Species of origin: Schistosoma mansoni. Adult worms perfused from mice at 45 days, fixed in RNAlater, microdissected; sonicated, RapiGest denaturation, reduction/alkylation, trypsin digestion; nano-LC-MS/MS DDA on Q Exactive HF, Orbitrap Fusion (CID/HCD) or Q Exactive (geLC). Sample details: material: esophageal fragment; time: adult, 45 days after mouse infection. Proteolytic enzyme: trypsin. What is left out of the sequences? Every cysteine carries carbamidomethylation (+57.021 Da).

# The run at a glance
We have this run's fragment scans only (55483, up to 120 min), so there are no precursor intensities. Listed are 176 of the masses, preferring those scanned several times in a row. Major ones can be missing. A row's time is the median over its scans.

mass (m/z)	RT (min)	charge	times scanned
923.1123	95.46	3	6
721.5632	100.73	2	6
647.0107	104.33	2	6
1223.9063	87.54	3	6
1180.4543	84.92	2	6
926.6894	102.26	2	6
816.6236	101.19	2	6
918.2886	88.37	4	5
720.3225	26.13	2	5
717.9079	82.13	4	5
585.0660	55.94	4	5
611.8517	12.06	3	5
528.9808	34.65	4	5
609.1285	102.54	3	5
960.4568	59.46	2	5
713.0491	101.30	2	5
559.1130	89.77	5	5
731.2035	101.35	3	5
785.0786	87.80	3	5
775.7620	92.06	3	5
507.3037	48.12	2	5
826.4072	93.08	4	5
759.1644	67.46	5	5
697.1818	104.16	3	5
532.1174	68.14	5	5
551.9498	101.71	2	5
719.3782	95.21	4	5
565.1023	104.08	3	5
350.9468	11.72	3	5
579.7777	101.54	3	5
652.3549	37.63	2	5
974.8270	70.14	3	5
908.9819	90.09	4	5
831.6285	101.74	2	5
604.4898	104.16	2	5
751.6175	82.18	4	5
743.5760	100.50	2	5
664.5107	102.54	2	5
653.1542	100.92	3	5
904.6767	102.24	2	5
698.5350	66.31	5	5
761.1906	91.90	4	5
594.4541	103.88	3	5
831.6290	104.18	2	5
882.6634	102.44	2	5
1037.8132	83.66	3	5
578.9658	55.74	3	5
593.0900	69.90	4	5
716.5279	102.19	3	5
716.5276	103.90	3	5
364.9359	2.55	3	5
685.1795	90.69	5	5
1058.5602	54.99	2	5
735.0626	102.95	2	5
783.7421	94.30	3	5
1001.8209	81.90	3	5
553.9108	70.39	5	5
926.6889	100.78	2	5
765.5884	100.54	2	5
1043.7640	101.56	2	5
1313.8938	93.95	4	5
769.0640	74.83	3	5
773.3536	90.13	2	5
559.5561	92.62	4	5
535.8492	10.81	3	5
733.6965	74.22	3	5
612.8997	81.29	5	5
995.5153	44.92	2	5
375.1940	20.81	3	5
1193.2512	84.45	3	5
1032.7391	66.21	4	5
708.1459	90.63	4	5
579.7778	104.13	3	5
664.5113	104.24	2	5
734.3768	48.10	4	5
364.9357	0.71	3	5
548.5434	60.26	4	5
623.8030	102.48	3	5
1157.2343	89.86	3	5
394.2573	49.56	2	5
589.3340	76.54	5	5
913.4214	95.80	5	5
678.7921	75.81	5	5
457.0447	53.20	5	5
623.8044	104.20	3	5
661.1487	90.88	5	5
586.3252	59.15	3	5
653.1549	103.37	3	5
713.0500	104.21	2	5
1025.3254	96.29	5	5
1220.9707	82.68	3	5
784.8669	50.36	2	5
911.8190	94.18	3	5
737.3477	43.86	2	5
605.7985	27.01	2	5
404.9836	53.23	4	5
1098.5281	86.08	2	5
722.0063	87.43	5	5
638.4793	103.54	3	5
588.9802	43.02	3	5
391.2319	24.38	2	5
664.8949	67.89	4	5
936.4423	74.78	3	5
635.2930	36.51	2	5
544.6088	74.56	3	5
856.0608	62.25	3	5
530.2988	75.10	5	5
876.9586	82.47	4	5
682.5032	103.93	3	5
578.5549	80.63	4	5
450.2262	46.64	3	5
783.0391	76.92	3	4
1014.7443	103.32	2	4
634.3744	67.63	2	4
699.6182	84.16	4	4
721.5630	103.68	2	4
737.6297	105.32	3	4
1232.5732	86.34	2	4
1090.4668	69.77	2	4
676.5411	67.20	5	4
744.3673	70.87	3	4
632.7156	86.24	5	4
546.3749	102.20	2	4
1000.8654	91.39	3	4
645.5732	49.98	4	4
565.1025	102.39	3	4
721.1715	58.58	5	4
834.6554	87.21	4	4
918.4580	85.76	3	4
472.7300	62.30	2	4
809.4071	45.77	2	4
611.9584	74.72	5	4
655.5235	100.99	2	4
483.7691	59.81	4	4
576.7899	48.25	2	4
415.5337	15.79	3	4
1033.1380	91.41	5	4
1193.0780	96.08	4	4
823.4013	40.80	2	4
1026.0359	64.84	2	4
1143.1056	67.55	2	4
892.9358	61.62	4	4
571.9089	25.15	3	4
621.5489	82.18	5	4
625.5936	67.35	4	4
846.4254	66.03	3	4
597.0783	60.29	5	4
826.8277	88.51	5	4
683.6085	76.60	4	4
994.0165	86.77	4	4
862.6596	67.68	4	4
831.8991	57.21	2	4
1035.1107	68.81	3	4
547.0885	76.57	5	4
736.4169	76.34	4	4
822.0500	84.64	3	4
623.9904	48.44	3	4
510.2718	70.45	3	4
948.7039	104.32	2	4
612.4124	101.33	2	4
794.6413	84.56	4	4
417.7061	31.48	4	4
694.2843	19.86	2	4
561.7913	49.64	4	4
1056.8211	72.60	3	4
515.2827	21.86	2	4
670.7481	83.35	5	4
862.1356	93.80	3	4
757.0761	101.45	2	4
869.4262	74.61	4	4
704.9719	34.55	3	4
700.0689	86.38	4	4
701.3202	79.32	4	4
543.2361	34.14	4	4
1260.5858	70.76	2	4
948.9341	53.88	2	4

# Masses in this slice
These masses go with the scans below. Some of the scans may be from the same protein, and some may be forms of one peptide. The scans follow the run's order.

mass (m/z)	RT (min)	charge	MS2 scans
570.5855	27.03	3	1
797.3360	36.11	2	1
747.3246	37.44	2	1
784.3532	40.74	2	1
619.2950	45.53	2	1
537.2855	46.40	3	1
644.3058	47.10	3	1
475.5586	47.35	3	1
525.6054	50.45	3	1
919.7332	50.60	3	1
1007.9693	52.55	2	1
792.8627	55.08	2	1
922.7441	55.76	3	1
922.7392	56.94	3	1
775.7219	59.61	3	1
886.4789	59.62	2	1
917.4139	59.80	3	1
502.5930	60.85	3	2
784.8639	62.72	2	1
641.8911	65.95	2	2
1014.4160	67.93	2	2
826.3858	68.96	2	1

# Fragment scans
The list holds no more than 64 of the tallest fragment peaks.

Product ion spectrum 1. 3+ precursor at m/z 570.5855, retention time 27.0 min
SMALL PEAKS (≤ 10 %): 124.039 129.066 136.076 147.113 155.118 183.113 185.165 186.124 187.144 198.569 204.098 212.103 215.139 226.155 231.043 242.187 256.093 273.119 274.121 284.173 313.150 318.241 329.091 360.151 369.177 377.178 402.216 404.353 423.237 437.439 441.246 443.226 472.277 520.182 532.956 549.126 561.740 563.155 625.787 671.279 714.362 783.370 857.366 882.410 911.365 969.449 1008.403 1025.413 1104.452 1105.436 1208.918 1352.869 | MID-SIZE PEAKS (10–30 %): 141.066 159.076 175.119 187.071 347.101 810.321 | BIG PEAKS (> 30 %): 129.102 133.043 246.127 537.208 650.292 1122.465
Best hit: GECIKPNTCICSDR
Reliability: 0.99
From: Fibrillin-2-like (A0A3Q0KBG5)
Peak labels: 133.043 [imm C(cam)]; 159.076 [a2]; 175.119 [y1]; 187.071 [b2]; 212.103 [PN internal]; 226.155 [KP internal]; 242.187 [IK internal]; 246.127 [CI-CO internal]; 273.119 [y2-NH3]; 274.121 [CI internal]; 313.150 [PNT internal]; 329.091 [b3-H2O]; 347.101 [b3]; 360.151 [y3-NH3]; 377.178 [y3]; 402.216 [CIK internal]; 441.246 [KPNT internal]; 520.182 [y4-NH3]; 537.208 [y4]; 561.740 [y9 2+]; 625.787 [y10 2+]; 650.292 [y5]; 810.321 [y6]; 882.410 [b8-H2O]; 911.365 [y7]; 1025.413 [y8]; 1104.452 [y9-H2O]; 1105.436 [y9-NH3]; 1122.465 [y9]

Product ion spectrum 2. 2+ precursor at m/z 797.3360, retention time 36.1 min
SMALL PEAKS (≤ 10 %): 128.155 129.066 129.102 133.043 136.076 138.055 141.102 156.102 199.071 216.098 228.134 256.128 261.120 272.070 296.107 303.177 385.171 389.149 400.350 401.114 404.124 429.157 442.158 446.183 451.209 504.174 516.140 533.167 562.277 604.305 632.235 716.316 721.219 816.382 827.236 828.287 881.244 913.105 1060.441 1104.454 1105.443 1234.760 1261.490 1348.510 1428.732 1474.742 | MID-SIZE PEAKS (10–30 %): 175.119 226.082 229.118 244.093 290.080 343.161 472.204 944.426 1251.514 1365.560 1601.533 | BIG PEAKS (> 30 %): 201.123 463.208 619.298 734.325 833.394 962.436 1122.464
Best hit: DINECEVDGVCQR
Reliability: 0.99
From: Fibrillin-2-like (A0A3Q0KBG5)
Peak labels: 133.043 [imm C(cam)]; 175.119 [y1]; 201.123 [a2]; 216.098 [NE-CO internal]; 226.082 [NE-H2O internal]; 228.134 [IN internal]; 229.118 [b2]; 244.093 [NE internal]; 272.070 [EC-H2O internal]; 290.080 [EC internal]; 303.177 [y2]; 343.161 [b3]; 389.149 [CEV internal]; 404.124 [NEC internal]; 446.183 [y3-NH3]; 463.208 [y3]; 472.204 [b4]; 504.174 [CEVD internal]; 533.167 [NECE internal]; 562.277 [y4]; 619.298 [y5]; 632.235 [b5]; 716.316 [y6-H2O]; 734.325 [y6]; 833.394 [y7]; 944.426 [y8-H2O]; 962.436 [y8]; 1104.454 [y9-H2O]; 1105.443 [y9-NH3]; 1122.464 [y9]; 1251.514 [y10]; 1365.560 [y11]

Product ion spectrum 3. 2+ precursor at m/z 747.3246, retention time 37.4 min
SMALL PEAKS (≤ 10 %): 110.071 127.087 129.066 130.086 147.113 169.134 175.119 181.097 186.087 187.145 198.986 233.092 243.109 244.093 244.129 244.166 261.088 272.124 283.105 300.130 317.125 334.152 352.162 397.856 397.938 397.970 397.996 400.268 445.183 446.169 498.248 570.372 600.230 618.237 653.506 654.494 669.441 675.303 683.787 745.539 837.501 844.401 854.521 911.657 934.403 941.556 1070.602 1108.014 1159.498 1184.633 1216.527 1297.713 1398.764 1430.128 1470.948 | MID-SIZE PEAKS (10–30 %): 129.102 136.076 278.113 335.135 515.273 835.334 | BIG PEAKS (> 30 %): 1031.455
Best hit: YNGQPVCCPGWR
Reliability: 0.99
From: Fibrillin-2-like (A0A3Q0KBG5)
Peak labels: 136.076 [imm Y]; 175.119 [y1]; 186.087 [GQ internal]; 261.088 [b2-NH3]; 278.113 [b2]; 300.130 [NGQ internal]; 317.125 [b3-H2O]; 335.135 [b3]; 445.183 [b4-H2O]; 446.169 [b4-NH3]; 498.248 [y4-NH3]; 515.273 [y4]; 675.303 [y5]; 835.334 [y6]; 934.403 [y7]; 1031.455 [y8]; 1216.527 [y10]

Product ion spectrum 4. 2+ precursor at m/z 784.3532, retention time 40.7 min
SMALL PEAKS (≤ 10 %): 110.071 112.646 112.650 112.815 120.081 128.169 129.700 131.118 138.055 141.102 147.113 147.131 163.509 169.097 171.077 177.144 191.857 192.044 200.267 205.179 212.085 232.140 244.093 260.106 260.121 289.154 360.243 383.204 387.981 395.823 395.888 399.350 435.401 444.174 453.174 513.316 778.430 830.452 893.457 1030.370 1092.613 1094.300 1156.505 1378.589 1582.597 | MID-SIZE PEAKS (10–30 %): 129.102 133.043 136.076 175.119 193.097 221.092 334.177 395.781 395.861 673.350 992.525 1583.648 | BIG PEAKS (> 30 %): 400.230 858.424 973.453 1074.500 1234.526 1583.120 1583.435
Best hit: GYLCTN(+0.98)GQCIPAGR
Reliability: 0.99
From: Fibrillin-2-like (A0A3Q0KBG5)
Peak labels: 133.043 [imm C(cam)]; 136.076 [imm Y]; 141.102 [PA-CO internal]; 169.097 [PA internal]; 175.119 [y1]; 193.097 [a2]; 221.092 [b2]; 232.140 [y2]; 334.177 [b3]; 383.204 [y4-NH3]; 400.230 [y4]; 513.316 [y5]; 673.350 [y6]; 858.424 [y8]; 973.453 [y9]; 1074.500 [y10]; 1234.526 [y11]

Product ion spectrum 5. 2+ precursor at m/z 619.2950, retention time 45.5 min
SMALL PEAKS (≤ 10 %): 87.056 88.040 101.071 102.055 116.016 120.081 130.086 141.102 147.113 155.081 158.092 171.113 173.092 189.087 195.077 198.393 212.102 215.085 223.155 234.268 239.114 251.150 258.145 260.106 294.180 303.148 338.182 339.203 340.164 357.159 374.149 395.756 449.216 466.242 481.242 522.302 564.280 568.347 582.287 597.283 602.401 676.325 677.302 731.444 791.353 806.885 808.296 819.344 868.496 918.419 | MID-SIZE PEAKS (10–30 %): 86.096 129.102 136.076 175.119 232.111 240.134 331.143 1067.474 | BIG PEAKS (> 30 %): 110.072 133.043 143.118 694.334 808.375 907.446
Best hit: GLCVNPMQYR
Reliability: 0.99
From: Fibrillin-2-like (A0A3Q0KBG5)
Peak labels: 86.096 [imm L/I]; 87.056 [imm N]; 101.071 [imm Q]; 133.043 [imm C(cam)]; 136.076 [imm Y]; 143.118 [a2]; 158.092 [y1-NH3]; 171.113 [b2]; 175.119 [y1]; 212.102 [NP internal]; 232.111 [CV-CO internal]; 260.106 [CV internal]; 303.148 [a3]; 331.143 [b3]; 338.182 [y2]; 357.159 [PMQ internal]; 374.149 [CVN internal]; 449.216 [y3-NH3]; 466.242 [y3]; 597.283 [y4]; 677.302 [y5-NH3]; 694.334 [y5]; 791.353 [y6-NH3]; 808.375 [y6]; 907.446 [y7]; 1067.474 [y8]
Apparently also in the isolation window: HLTETATQATSVTTHIVESSQHEIVSKR [z=5] - 251.150 [b2]; 481.242 [b4]; 582.287 [b5]; 602.401 [y5]; 731.444 [y6]; 868.496 [y7]

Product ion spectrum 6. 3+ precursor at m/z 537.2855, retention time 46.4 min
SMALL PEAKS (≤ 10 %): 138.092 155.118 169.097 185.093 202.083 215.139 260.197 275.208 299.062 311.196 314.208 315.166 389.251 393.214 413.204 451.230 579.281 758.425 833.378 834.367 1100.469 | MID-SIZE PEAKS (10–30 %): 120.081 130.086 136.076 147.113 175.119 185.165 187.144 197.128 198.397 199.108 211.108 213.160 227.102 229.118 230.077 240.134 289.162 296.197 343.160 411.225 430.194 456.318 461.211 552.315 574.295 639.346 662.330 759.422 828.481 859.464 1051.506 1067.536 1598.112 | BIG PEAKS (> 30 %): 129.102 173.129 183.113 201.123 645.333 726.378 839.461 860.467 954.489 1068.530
Best hit: EVISLNDLSSYNKK
Reliability: 0.99
From: Putative tegumental protein; Tegumental antigen (A0A3Q0KHY3)
Peak labels: 129.102 [y1-H2O]; 130.086 [y1-NH3]; 136.076 [imm Y]; 147.113 [y1]; 201.123 [a2]; 211.108 [b2-H2O]; 229.118 [b2]; 275.208 [y2]; 314.208 [a3]; 315.166 [SLN internal]; 343.160 [LND internal]; 389.251 [y3]; 411.225 [b4-H2O]; 430.194 [SLND internal]; 552.315 [y4]; 639.346 [y5]; 726.378 [y6]; 839.461 [y7]; 954.489 [y8]; 1051.506 [y9-NH3]; 1068.530 [y9]
Apparently also in the isolation window: VLTIALGDGGR [z=2] - 175.119 [y1]; 213.160 [b2]; 289.162 [y3]; 461.211 [y5]; 574.295 [y6]; 645.333 [y7]; 859.464 [y9]

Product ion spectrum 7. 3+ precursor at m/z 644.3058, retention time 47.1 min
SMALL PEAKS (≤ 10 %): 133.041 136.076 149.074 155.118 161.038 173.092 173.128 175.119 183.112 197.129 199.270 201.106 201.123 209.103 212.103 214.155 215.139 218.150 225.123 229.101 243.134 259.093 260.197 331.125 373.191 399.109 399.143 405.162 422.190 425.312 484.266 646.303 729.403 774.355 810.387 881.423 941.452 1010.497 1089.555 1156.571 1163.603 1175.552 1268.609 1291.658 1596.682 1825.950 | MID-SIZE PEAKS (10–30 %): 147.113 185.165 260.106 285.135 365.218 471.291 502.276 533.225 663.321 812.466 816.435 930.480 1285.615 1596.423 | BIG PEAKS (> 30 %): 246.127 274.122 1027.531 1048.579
Best hit: CIMQIEEPNSNIHFAK
Reliability: 0.90
From: Fibrillin-2-like (A0A3Q0KBG5)
Peak labels: 133.041 [a1]; 147.113 [y1]; 183.112 [y3 2+]; 201.123 [y2-NH3]; 212.103 [PN internal]; 215.139 [IE-CO internal]; 218.150 [y2]; 225.123 [IE-H2O internal]; 243.134 [IE internal]; 246.127 [a2]; 259.093 [EE internal]; 260.106 [MQ internal]; 274.122 [b2]; 285.135 [HF internal]; 365.218 [y3]; 373.191 [IMQ internal]; 405.162 [b3]; 484.266 [y4-H2O]; 502.276 [y4]; 533.225 [b4]; 646.303 [b5]; 663.321 [PNSNIH internal]; 729.403 [y6]; 816.435 [y7]; 930.480 [y8]; 1010.497 [y9-NH3]; 1027.531 [y9]; 1156.571 [y10]; 1285.615 [y11]

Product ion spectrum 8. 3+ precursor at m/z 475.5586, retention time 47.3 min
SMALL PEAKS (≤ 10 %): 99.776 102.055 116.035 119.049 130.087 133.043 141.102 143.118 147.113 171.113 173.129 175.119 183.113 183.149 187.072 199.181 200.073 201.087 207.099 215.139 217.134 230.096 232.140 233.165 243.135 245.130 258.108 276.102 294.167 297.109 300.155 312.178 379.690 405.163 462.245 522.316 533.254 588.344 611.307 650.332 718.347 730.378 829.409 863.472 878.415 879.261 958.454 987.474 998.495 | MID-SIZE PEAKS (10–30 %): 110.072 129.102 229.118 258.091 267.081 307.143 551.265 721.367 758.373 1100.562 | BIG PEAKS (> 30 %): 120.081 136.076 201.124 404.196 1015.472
Best hit: HRYPGFAEGLYD
Reliability: 0.99
From: Secreted protein (G4VFV9)
Peak labels: 102.055 [imm E]; 110.072 [imm H]; 116.035 [y1-H2O]; 120.081 [imm F]; 136.076 [imm Y]; 229.118 [b3 2+]; 258.108 [AEG internal]; 294.167 [b2]; 297.109 [y2]; 300.155 [EGL internal]; 379.690 [b6 2+]; 611.307 [b5]; 730.378 [a6]; 758.373 [b6]; 829.409 [b7]; 958.454 [b8]; 987.474 [a9]; 1015.472 [b9]

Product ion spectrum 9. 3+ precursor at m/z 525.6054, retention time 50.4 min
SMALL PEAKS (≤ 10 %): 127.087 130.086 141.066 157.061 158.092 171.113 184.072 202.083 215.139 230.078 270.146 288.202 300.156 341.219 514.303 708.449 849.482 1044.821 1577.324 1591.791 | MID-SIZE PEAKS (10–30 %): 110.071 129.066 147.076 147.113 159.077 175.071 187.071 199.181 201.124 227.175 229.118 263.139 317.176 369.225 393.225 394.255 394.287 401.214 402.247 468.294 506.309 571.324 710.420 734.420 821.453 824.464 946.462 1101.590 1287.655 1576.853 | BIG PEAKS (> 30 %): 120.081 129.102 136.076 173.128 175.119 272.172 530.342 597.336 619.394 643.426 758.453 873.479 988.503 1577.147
Best hit: SSIGELDDDIKNLR
Reliability: 0.99
From: PC4 domain-containing protein (G4V6D6)
Peak labels: 147.076 [a2]; 157.061 [b2-H2O]; 158.092 [y1-NH3]; 175.071 [b2]; 175.119 [y1]; 270.146 [b3-H2O]; 288.202 [y2]; 300.156 [IGE internal]; 402.247 [y3]; 530.342 [y4]; 643.426 [y5]; 758.453 [y6]; 873.479 [y7]; 988.503 [y8]; 1101.590 [y9]; 1287.655 [y11]
Apparently also in the isolation window: NDSDLLAFR [z=2] - 230.078 [b2]; 393.225 [y3]; 506.309 [y4]; 619.394 [y5]; 734.420 [y6]; 821.453 [y7]

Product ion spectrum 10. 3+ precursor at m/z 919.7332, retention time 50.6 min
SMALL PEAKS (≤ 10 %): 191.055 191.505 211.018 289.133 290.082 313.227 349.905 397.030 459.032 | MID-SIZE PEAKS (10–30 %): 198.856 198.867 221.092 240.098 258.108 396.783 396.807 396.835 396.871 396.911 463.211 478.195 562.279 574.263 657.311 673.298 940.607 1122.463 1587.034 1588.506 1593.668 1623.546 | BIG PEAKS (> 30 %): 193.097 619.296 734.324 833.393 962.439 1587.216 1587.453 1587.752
Relative to scan 2, this peptide measures about 1163.52 Da heavier. Shared peaks include that scan's y3, y4, y5, y6, y7, y8 and y9.
Best hit: GYEQIDGICKDINECEVDGVCQR
Reliability: 0.90
From: Fibrillin-2-like (A0A3Q0KBG5)
Peak labels: 193.097 [a2]; 221.092 [b2]; 240.098 [EQ-H2O internal]; 258.108 [EQ internal]; 289.133 [CK internal]; 290.082 [EC internal]; 463.211 [y3]; 478.195 [b4]; 562.279 [y4]; 574.263 [b10-NH3 2+]; 619.296 [y5]; 734.324 [y6]; 833.393 [y7]; 962.439 [y8]; 1122.463 [y9]; 1593.668 [y13]

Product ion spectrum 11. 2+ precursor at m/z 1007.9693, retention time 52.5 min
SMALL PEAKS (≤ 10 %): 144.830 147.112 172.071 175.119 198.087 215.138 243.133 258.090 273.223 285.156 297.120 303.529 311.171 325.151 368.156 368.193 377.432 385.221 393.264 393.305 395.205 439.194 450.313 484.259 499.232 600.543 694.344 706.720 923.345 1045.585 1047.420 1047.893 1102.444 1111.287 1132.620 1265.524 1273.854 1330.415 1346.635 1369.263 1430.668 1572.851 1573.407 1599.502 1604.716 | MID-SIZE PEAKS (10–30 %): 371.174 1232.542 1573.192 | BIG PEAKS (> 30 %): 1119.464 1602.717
Best hit: NGIGAPCIIPVCAGNCGER
Reliability: 0.90
From: Fibrillin-2-like (A0A3Q0KBG5)
Peak labels: 172.071 [b2]; 175.119 [y1]; 258.090 [PC internal]; 285.156 [b3]; 325.151 [b4-NH3]; 371.174 [PCI internal]; 395.205 [b5-H2O]; 484.259 [PCII internal]; 923.345 [y8]; 1102.444 [y10-NH3]; 1119.464 [y10]; 1232.542 [y11]; 1602.717 [y14]

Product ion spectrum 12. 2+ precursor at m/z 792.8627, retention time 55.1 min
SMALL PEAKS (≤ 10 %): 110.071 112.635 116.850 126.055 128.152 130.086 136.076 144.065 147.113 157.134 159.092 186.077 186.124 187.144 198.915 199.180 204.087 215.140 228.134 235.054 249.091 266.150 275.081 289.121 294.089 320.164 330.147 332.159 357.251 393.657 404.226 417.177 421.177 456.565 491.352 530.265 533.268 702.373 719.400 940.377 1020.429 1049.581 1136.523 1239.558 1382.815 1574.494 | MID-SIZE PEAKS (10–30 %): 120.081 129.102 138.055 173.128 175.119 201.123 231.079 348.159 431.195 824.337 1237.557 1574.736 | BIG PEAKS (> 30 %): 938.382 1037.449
Best hit: SIM(+15.99)TVVNCMESAAR
Reliability: 0.99
From: Vacuolar assembly/sorting protein D1D2-like protein (Q15EU1)
Peak labels: 173.128 [a2]; 175.119 [y1]; 201.123 [b2]; 231.079 [M(+15.99)T-H2O internal]; 249.091 [M(+15.99)T internal]; 275.081 [NC internal]; 320.164 [a3]; 330.147 [b3-H2O]; 348.159 [b3]; 404.226 [y4]; 431.195 [b4-H2O]; 530.265 [b5-H2O]; 533.268 [y5]; 824.337 [y7]; 938.382 [y8]; 1020.429 [y9-NH3]; 1037.449 [y9]; 1136.523 [y10]; 1237.557 [y11]

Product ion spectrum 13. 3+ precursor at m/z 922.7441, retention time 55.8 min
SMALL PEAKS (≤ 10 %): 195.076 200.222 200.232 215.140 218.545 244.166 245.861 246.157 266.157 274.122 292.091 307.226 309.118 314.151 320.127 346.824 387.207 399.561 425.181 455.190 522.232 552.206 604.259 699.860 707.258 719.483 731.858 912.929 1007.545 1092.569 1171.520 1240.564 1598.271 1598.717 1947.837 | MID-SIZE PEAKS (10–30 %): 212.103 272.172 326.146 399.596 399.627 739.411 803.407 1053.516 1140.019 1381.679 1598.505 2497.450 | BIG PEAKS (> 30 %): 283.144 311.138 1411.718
Best hit: FYNPNNEMMYPGEENLM(+15.99)FTRPR
Reliability: 0.55
From: Secreted protein (G4VFV9), if the peptide is right
Peak labels: 272.172 [y2]; 283.144 [a2]; 311.138 [b2]; 326.146 [NPN internal]; 425.181 [b3]; 455.190 [PNNE internal]; 522.232 [b4]; 699.860 [y12-CH4SO 2+]; 731.858 [y12 2+]; 1171.520 [y19 2+]

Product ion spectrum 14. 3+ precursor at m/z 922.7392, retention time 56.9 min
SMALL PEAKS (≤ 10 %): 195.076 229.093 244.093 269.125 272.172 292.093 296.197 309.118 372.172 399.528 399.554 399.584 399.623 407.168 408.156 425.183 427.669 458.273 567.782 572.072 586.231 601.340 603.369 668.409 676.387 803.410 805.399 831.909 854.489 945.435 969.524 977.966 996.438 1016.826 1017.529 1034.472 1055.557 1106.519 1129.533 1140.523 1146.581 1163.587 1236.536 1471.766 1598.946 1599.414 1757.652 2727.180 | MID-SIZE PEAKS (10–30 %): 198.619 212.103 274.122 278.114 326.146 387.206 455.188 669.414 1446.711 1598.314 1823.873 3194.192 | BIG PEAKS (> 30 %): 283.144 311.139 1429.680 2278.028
Best hit: FYNPNNEM(+15.99)MYPGEENLMFTRPR
Reliability: 0.55
Other candidates: FYNPNNEMM(+15.99)YPGEENLMFTRPR, probability 0.35
From: Secreted protein (G4VFV9)
Peak labels (top candidate): 272.172 [y2]; 283.144 [a2]; 311.139 [b2]; 326.146 [NPN internal]; 407.168 [b3-H2O]; 408.156 [b3-NH3]; 425.183 [b3]; 455.188 [PNNE internal]; 676.387 [y5]; 805.399 [y13 2+]; 1017.529 [y8-NH3]; 1146.581 [y9-NH3]; 1163.587 [y9]; 1429.680 [y12-NH3]; 1446.711 [y12]; 2278.028 [y19-CH4SO]

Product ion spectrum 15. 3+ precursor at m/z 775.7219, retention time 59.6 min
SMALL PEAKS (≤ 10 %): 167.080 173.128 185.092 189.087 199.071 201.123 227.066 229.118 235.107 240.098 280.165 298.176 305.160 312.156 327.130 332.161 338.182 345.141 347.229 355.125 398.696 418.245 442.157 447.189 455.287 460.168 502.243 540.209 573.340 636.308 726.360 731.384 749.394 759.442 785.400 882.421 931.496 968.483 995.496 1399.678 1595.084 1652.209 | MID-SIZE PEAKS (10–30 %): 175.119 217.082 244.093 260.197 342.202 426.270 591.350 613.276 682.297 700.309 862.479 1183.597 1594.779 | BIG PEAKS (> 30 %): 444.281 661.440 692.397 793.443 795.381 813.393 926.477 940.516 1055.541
Best hit: LSHM(+15.99)QSILSEQDFTTFPSLK
Reliability: 0.99
From: Eh domain containing/past-1-related (A0A3Q0KCZ7)
Peak labels: 167.080 [PS-H2O internal]; 173.128 [a2]; 185.092 [PS internal]; 189.087 [SE-CO internal]; 199.071 [SE-H2O internal]; 201.123 [b2]; 217.082 [SE internal]; 244.093 [QD internal]; 260.197 [y2]; 280.165 [PSL-H2O internal]; 298.176 [PSL internal]; 327.130 [SEQ-H2O internal]; 332.161 [FPS internal]; 338.182 [b3]; 345.141 [SEQ internal]; 347.229 [y3]; 426.270 [y4-H2O]; 444.281 [y4]; 460.168 [SEQD internal]; 573.340 [y5-H2O]; 591.350 [y5]; 613.276 [b5]; 636.308 [b6-CH4SO]; 682.297 [b6-H2O]; 692.397 [y6]; 700.309 [b6]; 749.394 [b7-CH4SO]; 785.400 [a7]; 793.443 [y7]; 795.381 [b7-H2O]; 813.393 [b7]; 862.479 [b8-CH4SO]; 926.477 [b8]; 940.516 [y8]; 995.496 [b9-H2O]; 1055.541 [y9]; 1183.597 [y10]; 1399.678 [y12]

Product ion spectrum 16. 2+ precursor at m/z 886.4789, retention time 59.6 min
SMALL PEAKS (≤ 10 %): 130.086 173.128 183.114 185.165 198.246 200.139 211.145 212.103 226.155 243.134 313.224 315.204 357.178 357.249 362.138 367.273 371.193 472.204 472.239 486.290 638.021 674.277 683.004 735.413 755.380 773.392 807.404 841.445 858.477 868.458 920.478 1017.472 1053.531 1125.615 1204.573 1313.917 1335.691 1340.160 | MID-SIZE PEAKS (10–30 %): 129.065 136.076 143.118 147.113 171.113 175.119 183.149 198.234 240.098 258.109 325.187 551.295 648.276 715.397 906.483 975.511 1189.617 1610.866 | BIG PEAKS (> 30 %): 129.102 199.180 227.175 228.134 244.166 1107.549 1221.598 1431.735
Best hit: LIEQVDVM(+15.99)LTQEIPK
Reliability: 0.99
From: Eh domain containing/past-1-related (A0A3Q0KCZ7)
Peak labels: 129.102 [y1-H2O]; 130.086 [y1-NH3]; 147.113 [y1]; 199.180 [a2]; 226.155 [y2-H2O]; 227.175 [b2]; 244.166 [y2]; 357.178 [EQV internal]; 357.249 [y3]; 362.138 [DVM(+15.99) internal]; 371.193 [IEQ internal]; 472.204 [EQVD internal]; 472.239 [LTQE internal]; 486.290 [y4]; 715.397 [y6]; 773.392 [y13 2+]; 975.511 [y8]; 1125.615 [y10-CH4SO]; 1189.617 [y10]

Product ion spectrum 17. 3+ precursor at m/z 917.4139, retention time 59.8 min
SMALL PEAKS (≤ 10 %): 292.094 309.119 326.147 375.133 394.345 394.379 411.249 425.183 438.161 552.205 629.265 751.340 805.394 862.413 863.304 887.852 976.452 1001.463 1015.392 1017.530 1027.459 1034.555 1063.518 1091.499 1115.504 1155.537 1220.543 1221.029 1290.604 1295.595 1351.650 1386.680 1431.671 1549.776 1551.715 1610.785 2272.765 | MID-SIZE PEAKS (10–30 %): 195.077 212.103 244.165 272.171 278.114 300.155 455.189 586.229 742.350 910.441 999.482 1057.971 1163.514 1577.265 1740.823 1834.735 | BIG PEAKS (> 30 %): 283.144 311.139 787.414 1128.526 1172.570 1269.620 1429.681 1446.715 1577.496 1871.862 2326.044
Best hit: FYNPNNEMMYPGEENLMFTRPR
Reliability: 0.90
From: Secreted protein (G4VFV9)
Peak labels: 212.103 [NP internal]; 272.171 [y2]; 278.114 [YN internal]; 283.144 [a2]; 311.139 [b2]; 326.147 [NPN internal]; 375.133 [NEM internal]; 411.249 [y3-NH3]; 425.183 [b3]; 455.189 [PNNE internal]; 586.229 [PNNEM internal]; 805.394 [y13 2+]; 1017.530 [y8-NH3]; 1034.555 [y8]; 1057.971 [y17 2+]; 1163.514 [y19 2+]; 1220.543 [y20 2+]; 1429.681 [y12-NH3]; 1446.715 [y12]; 1740.823 [y14]; 1871.862 [y15]; 2326.044 [y19]
Apparently also in the isolation window: AYHEQLSVAEITNACFEPANQMVK [z=3] - 629.265 [b5]; 742.350 [b6]; 787.414 [y7]; 1063.518 [y9]; 1128.526 [b10]

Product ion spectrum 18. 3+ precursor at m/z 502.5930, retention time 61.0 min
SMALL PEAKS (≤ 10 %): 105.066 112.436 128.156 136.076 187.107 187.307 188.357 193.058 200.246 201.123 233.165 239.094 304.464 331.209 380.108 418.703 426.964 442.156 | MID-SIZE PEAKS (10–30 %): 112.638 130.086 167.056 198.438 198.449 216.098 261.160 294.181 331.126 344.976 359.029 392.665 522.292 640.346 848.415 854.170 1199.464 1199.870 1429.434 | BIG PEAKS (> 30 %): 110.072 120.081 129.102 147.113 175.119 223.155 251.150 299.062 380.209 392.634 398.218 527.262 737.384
Best hit: HLFELESQDLFK
Reliability: 0.99
From: Eh domain containing/past-1-related (A0A3Q0KCZ7)
Peak labels: 110.072 [imm H]; 120.081 [imm F]; 129.102 [y1-H2O]; 130.086 [y1-NH3]; 147.113 [y1]; 216.098 [SQ internal]; 223.155 [a2]; 233.165 [LF-CO internal]; 251.150 [b2]; 261.160 [LF internal]; 294.181 [y2]; 331.126 [SQD internal]; 380.209 [b3-H2O]; 398.218 [b3]; 522.292 [y4]; 527.262 [b4]; 640.346 [b5]; 737.384 [y6]; 848.415 [y7-H2O]

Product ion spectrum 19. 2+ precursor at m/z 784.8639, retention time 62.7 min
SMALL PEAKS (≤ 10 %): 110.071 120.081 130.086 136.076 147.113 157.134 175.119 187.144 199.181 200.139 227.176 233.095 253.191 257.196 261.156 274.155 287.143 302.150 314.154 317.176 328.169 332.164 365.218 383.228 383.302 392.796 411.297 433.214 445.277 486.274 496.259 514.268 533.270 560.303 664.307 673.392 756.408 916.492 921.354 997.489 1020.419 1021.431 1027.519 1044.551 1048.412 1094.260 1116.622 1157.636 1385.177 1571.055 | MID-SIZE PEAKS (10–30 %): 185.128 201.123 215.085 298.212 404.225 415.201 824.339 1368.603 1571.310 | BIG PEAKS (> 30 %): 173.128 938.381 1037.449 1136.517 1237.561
Against scan 12, the neutral mass is about 16.00 Da lighter. Recurring here: scan 12's y1, y4, y5, y7, y8, y9, y10 and y11. Shifted by that mass: scan 12's b3 to 332.164.
Best hit: SIMTVVNCMESAAR
Reliability: 0.99
From: Vacuolar assembly/sorting protein D1D2-like protein (Q15EU1)
Peak labels: 173.128 [a2]; 175.119 [y1]; 201.123 [b2]; 215.085 [MT-H2O internal]; 233.095 [MT internal]; 314.154 [b3-H2O]; 332.164 [b3]; 404.225 [y4]; 415.201 [b4-H2O]; 433.214 [b4]; 514.268 [b5-H2O]; 533.270 [y5]; 664.307 [y6]; 824.339 [y7]; 921.354 [y8-NH3]; 938.381 [y8]; 1020.419 [y9-NH3]; 1021.431 [y9-NH3 13C]; 1037.449 [y9]; 1136.517 [y10]; 1237.561 [y11]; 1368.603 [y12]
Apparently also in the isolation window: LALLIQNQLDAINK [z=2] - 147.113 [y1]; 185.128 [b2]; 261.156 [y2]; 298.212 [b3]; 411.297 [b4]; 445.277 [y4]; 560.303 [y5]; 673.392 [y6]

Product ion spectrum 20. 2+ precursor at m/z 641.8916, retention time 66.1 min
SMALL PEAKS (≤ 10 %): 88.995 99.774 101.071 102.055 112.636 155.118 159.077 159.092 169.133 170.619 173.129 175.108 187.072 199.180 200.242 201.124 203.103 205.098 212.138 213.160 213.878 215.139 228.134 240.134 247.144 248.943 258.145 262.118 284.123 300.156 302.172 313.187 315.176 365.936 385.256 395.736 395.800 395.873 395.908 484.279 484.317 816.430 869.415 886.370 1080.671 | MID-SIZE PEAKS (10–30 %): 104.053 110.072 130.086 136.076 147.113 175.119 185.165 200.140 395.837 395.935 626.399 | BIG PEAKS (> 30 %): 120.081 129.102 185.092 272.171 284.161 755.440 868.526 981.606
Best hit: TTVLLEQLIPR
Reliability: 0.99
From: Putative tegumental protein; Tegumental antigen (A0A3Q0KHY3)
Peak labels: 101.071 [imm Q]; 102.055 [imm E]; 173.129 [TV-CO internal]; 175.108 [a2]; 175.119 [y1]; 185.092 [b2-H2O]; 185.165 [VL-CO internal]; 201.124 [TV internal]; 203.103 [b2]; 213.160 [VL internal]; 272.171 [y2]; 284.161 [b3-H2O]; 302.172 [b3]; 385.256 [y3]; 484.279 [LLEQ internal]; 626.399 [y5]; 755.440 [y6]; 868.526 [y7]; 981.606 [y8]; 1080.671 [y9]

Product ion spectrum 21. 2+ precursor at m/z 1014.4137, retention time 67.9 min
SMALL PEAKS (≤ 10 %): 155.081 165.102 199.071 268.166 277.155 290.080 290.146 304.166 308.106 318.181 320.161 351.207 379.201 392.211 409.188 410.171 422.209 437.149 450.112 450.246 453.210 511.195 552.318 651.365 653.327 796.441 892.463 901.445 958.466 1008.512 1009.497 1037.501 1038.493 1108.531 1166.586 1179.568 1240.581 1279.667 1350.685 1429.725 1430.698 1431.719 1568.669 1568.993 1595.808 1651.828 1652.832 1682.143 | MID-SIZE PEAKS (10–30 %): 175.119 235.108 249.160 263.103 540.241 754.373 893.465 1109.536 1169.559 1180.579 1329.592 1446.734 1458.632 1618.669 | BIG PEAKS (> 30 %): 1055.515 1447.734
Best hit: DFFCECNPGFTLSYDR
Reliability: 0.99
From: Fibrillin-2-like (A0A3Q0KBG5)
Peak labels: 155.081 [PG internal]; 175.119 [y1]; 235.108 [a2]; 263.103 [b2]; 290.080 [CE internal]; 290.146 [y2]; 308.106 [FC internal]; 410.171 [b3]; 437.149 [FCE internal]; 450.112 [CEC internal]; 453.210 [y3]; 540.241 [y4]; 653.327 [y5]; 754.373 [y6]; 901.445 [y7]; 958.466 [y8]; 1037.501 [y9-H2O]; 1038.493 [y9-NH3]; 1055.515 [y9]; 1169.559 [y10]; 1329.592 [y11]; 1458.632 [y12]; 1618.669 [y13]
Apparently also in the isolation window: LYVGFPGLATDNQTVFQR [z=2] - 277.155 [b2]; 450.246 [y3]; 892.463 [y7]; 1179.568 [y10]; 1446.734 [y13]

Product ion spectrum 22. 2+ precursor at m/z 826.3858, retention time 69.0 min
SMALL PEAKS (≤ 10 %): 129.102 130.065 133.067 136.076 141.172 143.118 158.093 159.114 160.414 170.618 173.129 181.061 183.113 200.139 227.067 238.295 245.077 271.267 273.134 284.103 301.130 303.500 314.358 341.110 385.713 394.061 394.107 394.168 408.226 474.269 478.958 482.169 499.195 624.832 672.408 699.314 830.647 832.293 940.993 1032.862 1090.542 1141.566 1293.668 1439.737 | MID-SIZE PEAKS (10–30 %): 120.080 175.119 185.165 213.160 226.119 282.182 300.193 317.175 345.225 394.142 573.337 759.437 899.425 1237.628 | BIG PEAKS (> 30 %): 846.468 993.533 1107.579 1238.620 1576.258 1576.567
Best hit: EDNWNFSSVVEGLR
Reliability: 0.99
From: Eh domain containing/past-1-related (A0A3Q0KCZ7)
Peak labels: 120.080 [imm F]; 158.093 [y1-NH3]; 175.119 [y1]; 227.067 [b2-H2O]; 245.077 [b2]; 341.110 [b3-H2O]; 345.225 [y3]; 474.269 [y4]; 573.337 [y5]; 672.408 [y6]; 759.437 [y7]; 846.468 [y8]; 993.533 [y9]; 1090.542 [y10-NH3]; 1107.579 [y10]; 1293.668 [y11]

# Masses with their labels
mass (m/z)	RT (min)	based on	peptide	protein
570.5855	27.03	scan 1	GECIKPNTCICSDR	Fibrillin-2-like (A0A3Q0KBG5)
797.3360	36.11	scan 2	DINECEVDGVCQR	Fibrillin-2-like (A0A3Q0KBG5)
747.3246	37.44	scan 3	YNGQPVCCPGWR	Fibrillin-2-like (A0A3Q0KBG5)
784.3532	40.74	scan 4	GYLCTN(+0.98)GQCIPAGR	Fibrillin-2-like (A0A3Q0KBG5)
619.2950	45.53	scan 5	GLCVNPMQYR	Fibrillin-2-like (A0A3Q0KBG5)
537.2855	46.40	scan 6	EVISLNDLSSYNKK	Putative tegumental protein; Tegumental antigen (A0A3Q0KHY3)
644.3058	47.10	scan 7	CIMQIEEPNSNIHFAK	Fibrillin-2-like (A0A3Q0KBG5)
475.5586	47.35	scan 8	HRYPGFAEGLYD	Secreted protein (G4VFV9)
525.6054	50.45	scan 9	SSIGELDDDIKNLR	PC4 domain-containing protein (G4V6D6)
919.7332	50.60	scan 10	GYEQIDGICKDINECEVDGVCQR	Fibrillin-2-like (A0A3Q0KBG5)
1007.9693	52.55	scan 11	NGIGAPCIIPVCAGNCGER	Fibrillin-2-like (A0A3Q0KBG5)
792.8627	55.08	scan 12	SIM(+15.99)TVVNCMESAAR	Vacuolar assembly/sorting protein D1D2-like protein (Q15EU1)
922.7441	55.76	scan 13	FYNPNNEMMYPGEENLM(+15.99)FTRPR (uncertain)	Secreted protein (G4VFV9), if the peptide is right
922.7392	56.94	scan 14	FYNPNNEM(+15.99)MYPGEENLMFTRPR (site uncertain)	Secreted protein (G4VFV9)
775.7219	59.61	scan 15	LSHM(+15.99)QSILSEQDFTTFPSLK	Eh domain containing/past-1-related (A0A3Q0KCZ7)
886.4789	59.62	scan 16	LIEQVDVM(+15.99)LTQEIPK	Eh domain containing/past-1-related (A0A3Q0KCZ7)
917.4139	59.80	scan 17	FYNPNNEMMYPGEENLMFTRPR	Secreted protein (G4VFV9)
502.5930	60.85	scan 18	HLFELESQDLFK	Eh domain containing/past-1-related (A0A3Q0KCZ7)
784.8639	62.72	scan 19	SIMTVVNCMESAAR	Vacuolar assembly/sorting protein D1D2-like protein (Q15EU1)
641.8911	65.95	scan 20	TTVLLEQLIPR	Putative tegumental protein; Tegumental antigen (A0A3Q0KHY3)
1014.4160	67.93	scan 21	DFFCECNPGFTLSYDR	Fibrillin-2-like (A0A3Q0KBG5)
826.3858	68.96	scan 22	EDNWNFSSVVEGLR	Eh domain containing/past-1-related (A0A3Q0KCZ7)

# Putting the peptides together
- Scans 1, 2, 3, 4, 5, 7, 10, 11 and 21: 9 peptides of Fibrillin-2-like (A0A3Q0KBG5). These scans cover residues 32-76, 144-153, 192-214, 347-376 and 421-436 of its 690 residues.
- Scans 6 and 20: 2 peptides of Putative tegumental protein; Tegumental antigen (A0A3Q0KHY3). These scans cover residues 39-52 and 99-109 of its 206 residues.
- Scans 8, 14 and 17: 2 peptides of Secreted protein (G4VFV9). These scans cover residues 42-63 and 69-80 of its 87 residues. Scan 13 may belong here too.
- Scans 15, 16, 18 and 22: 4 peptides of Eh domain containing/past-1-related (A0A3Q0KCZ7). These scans cover residues 8-21, 263-274, 350-369 and 372-386 of its 472 residues.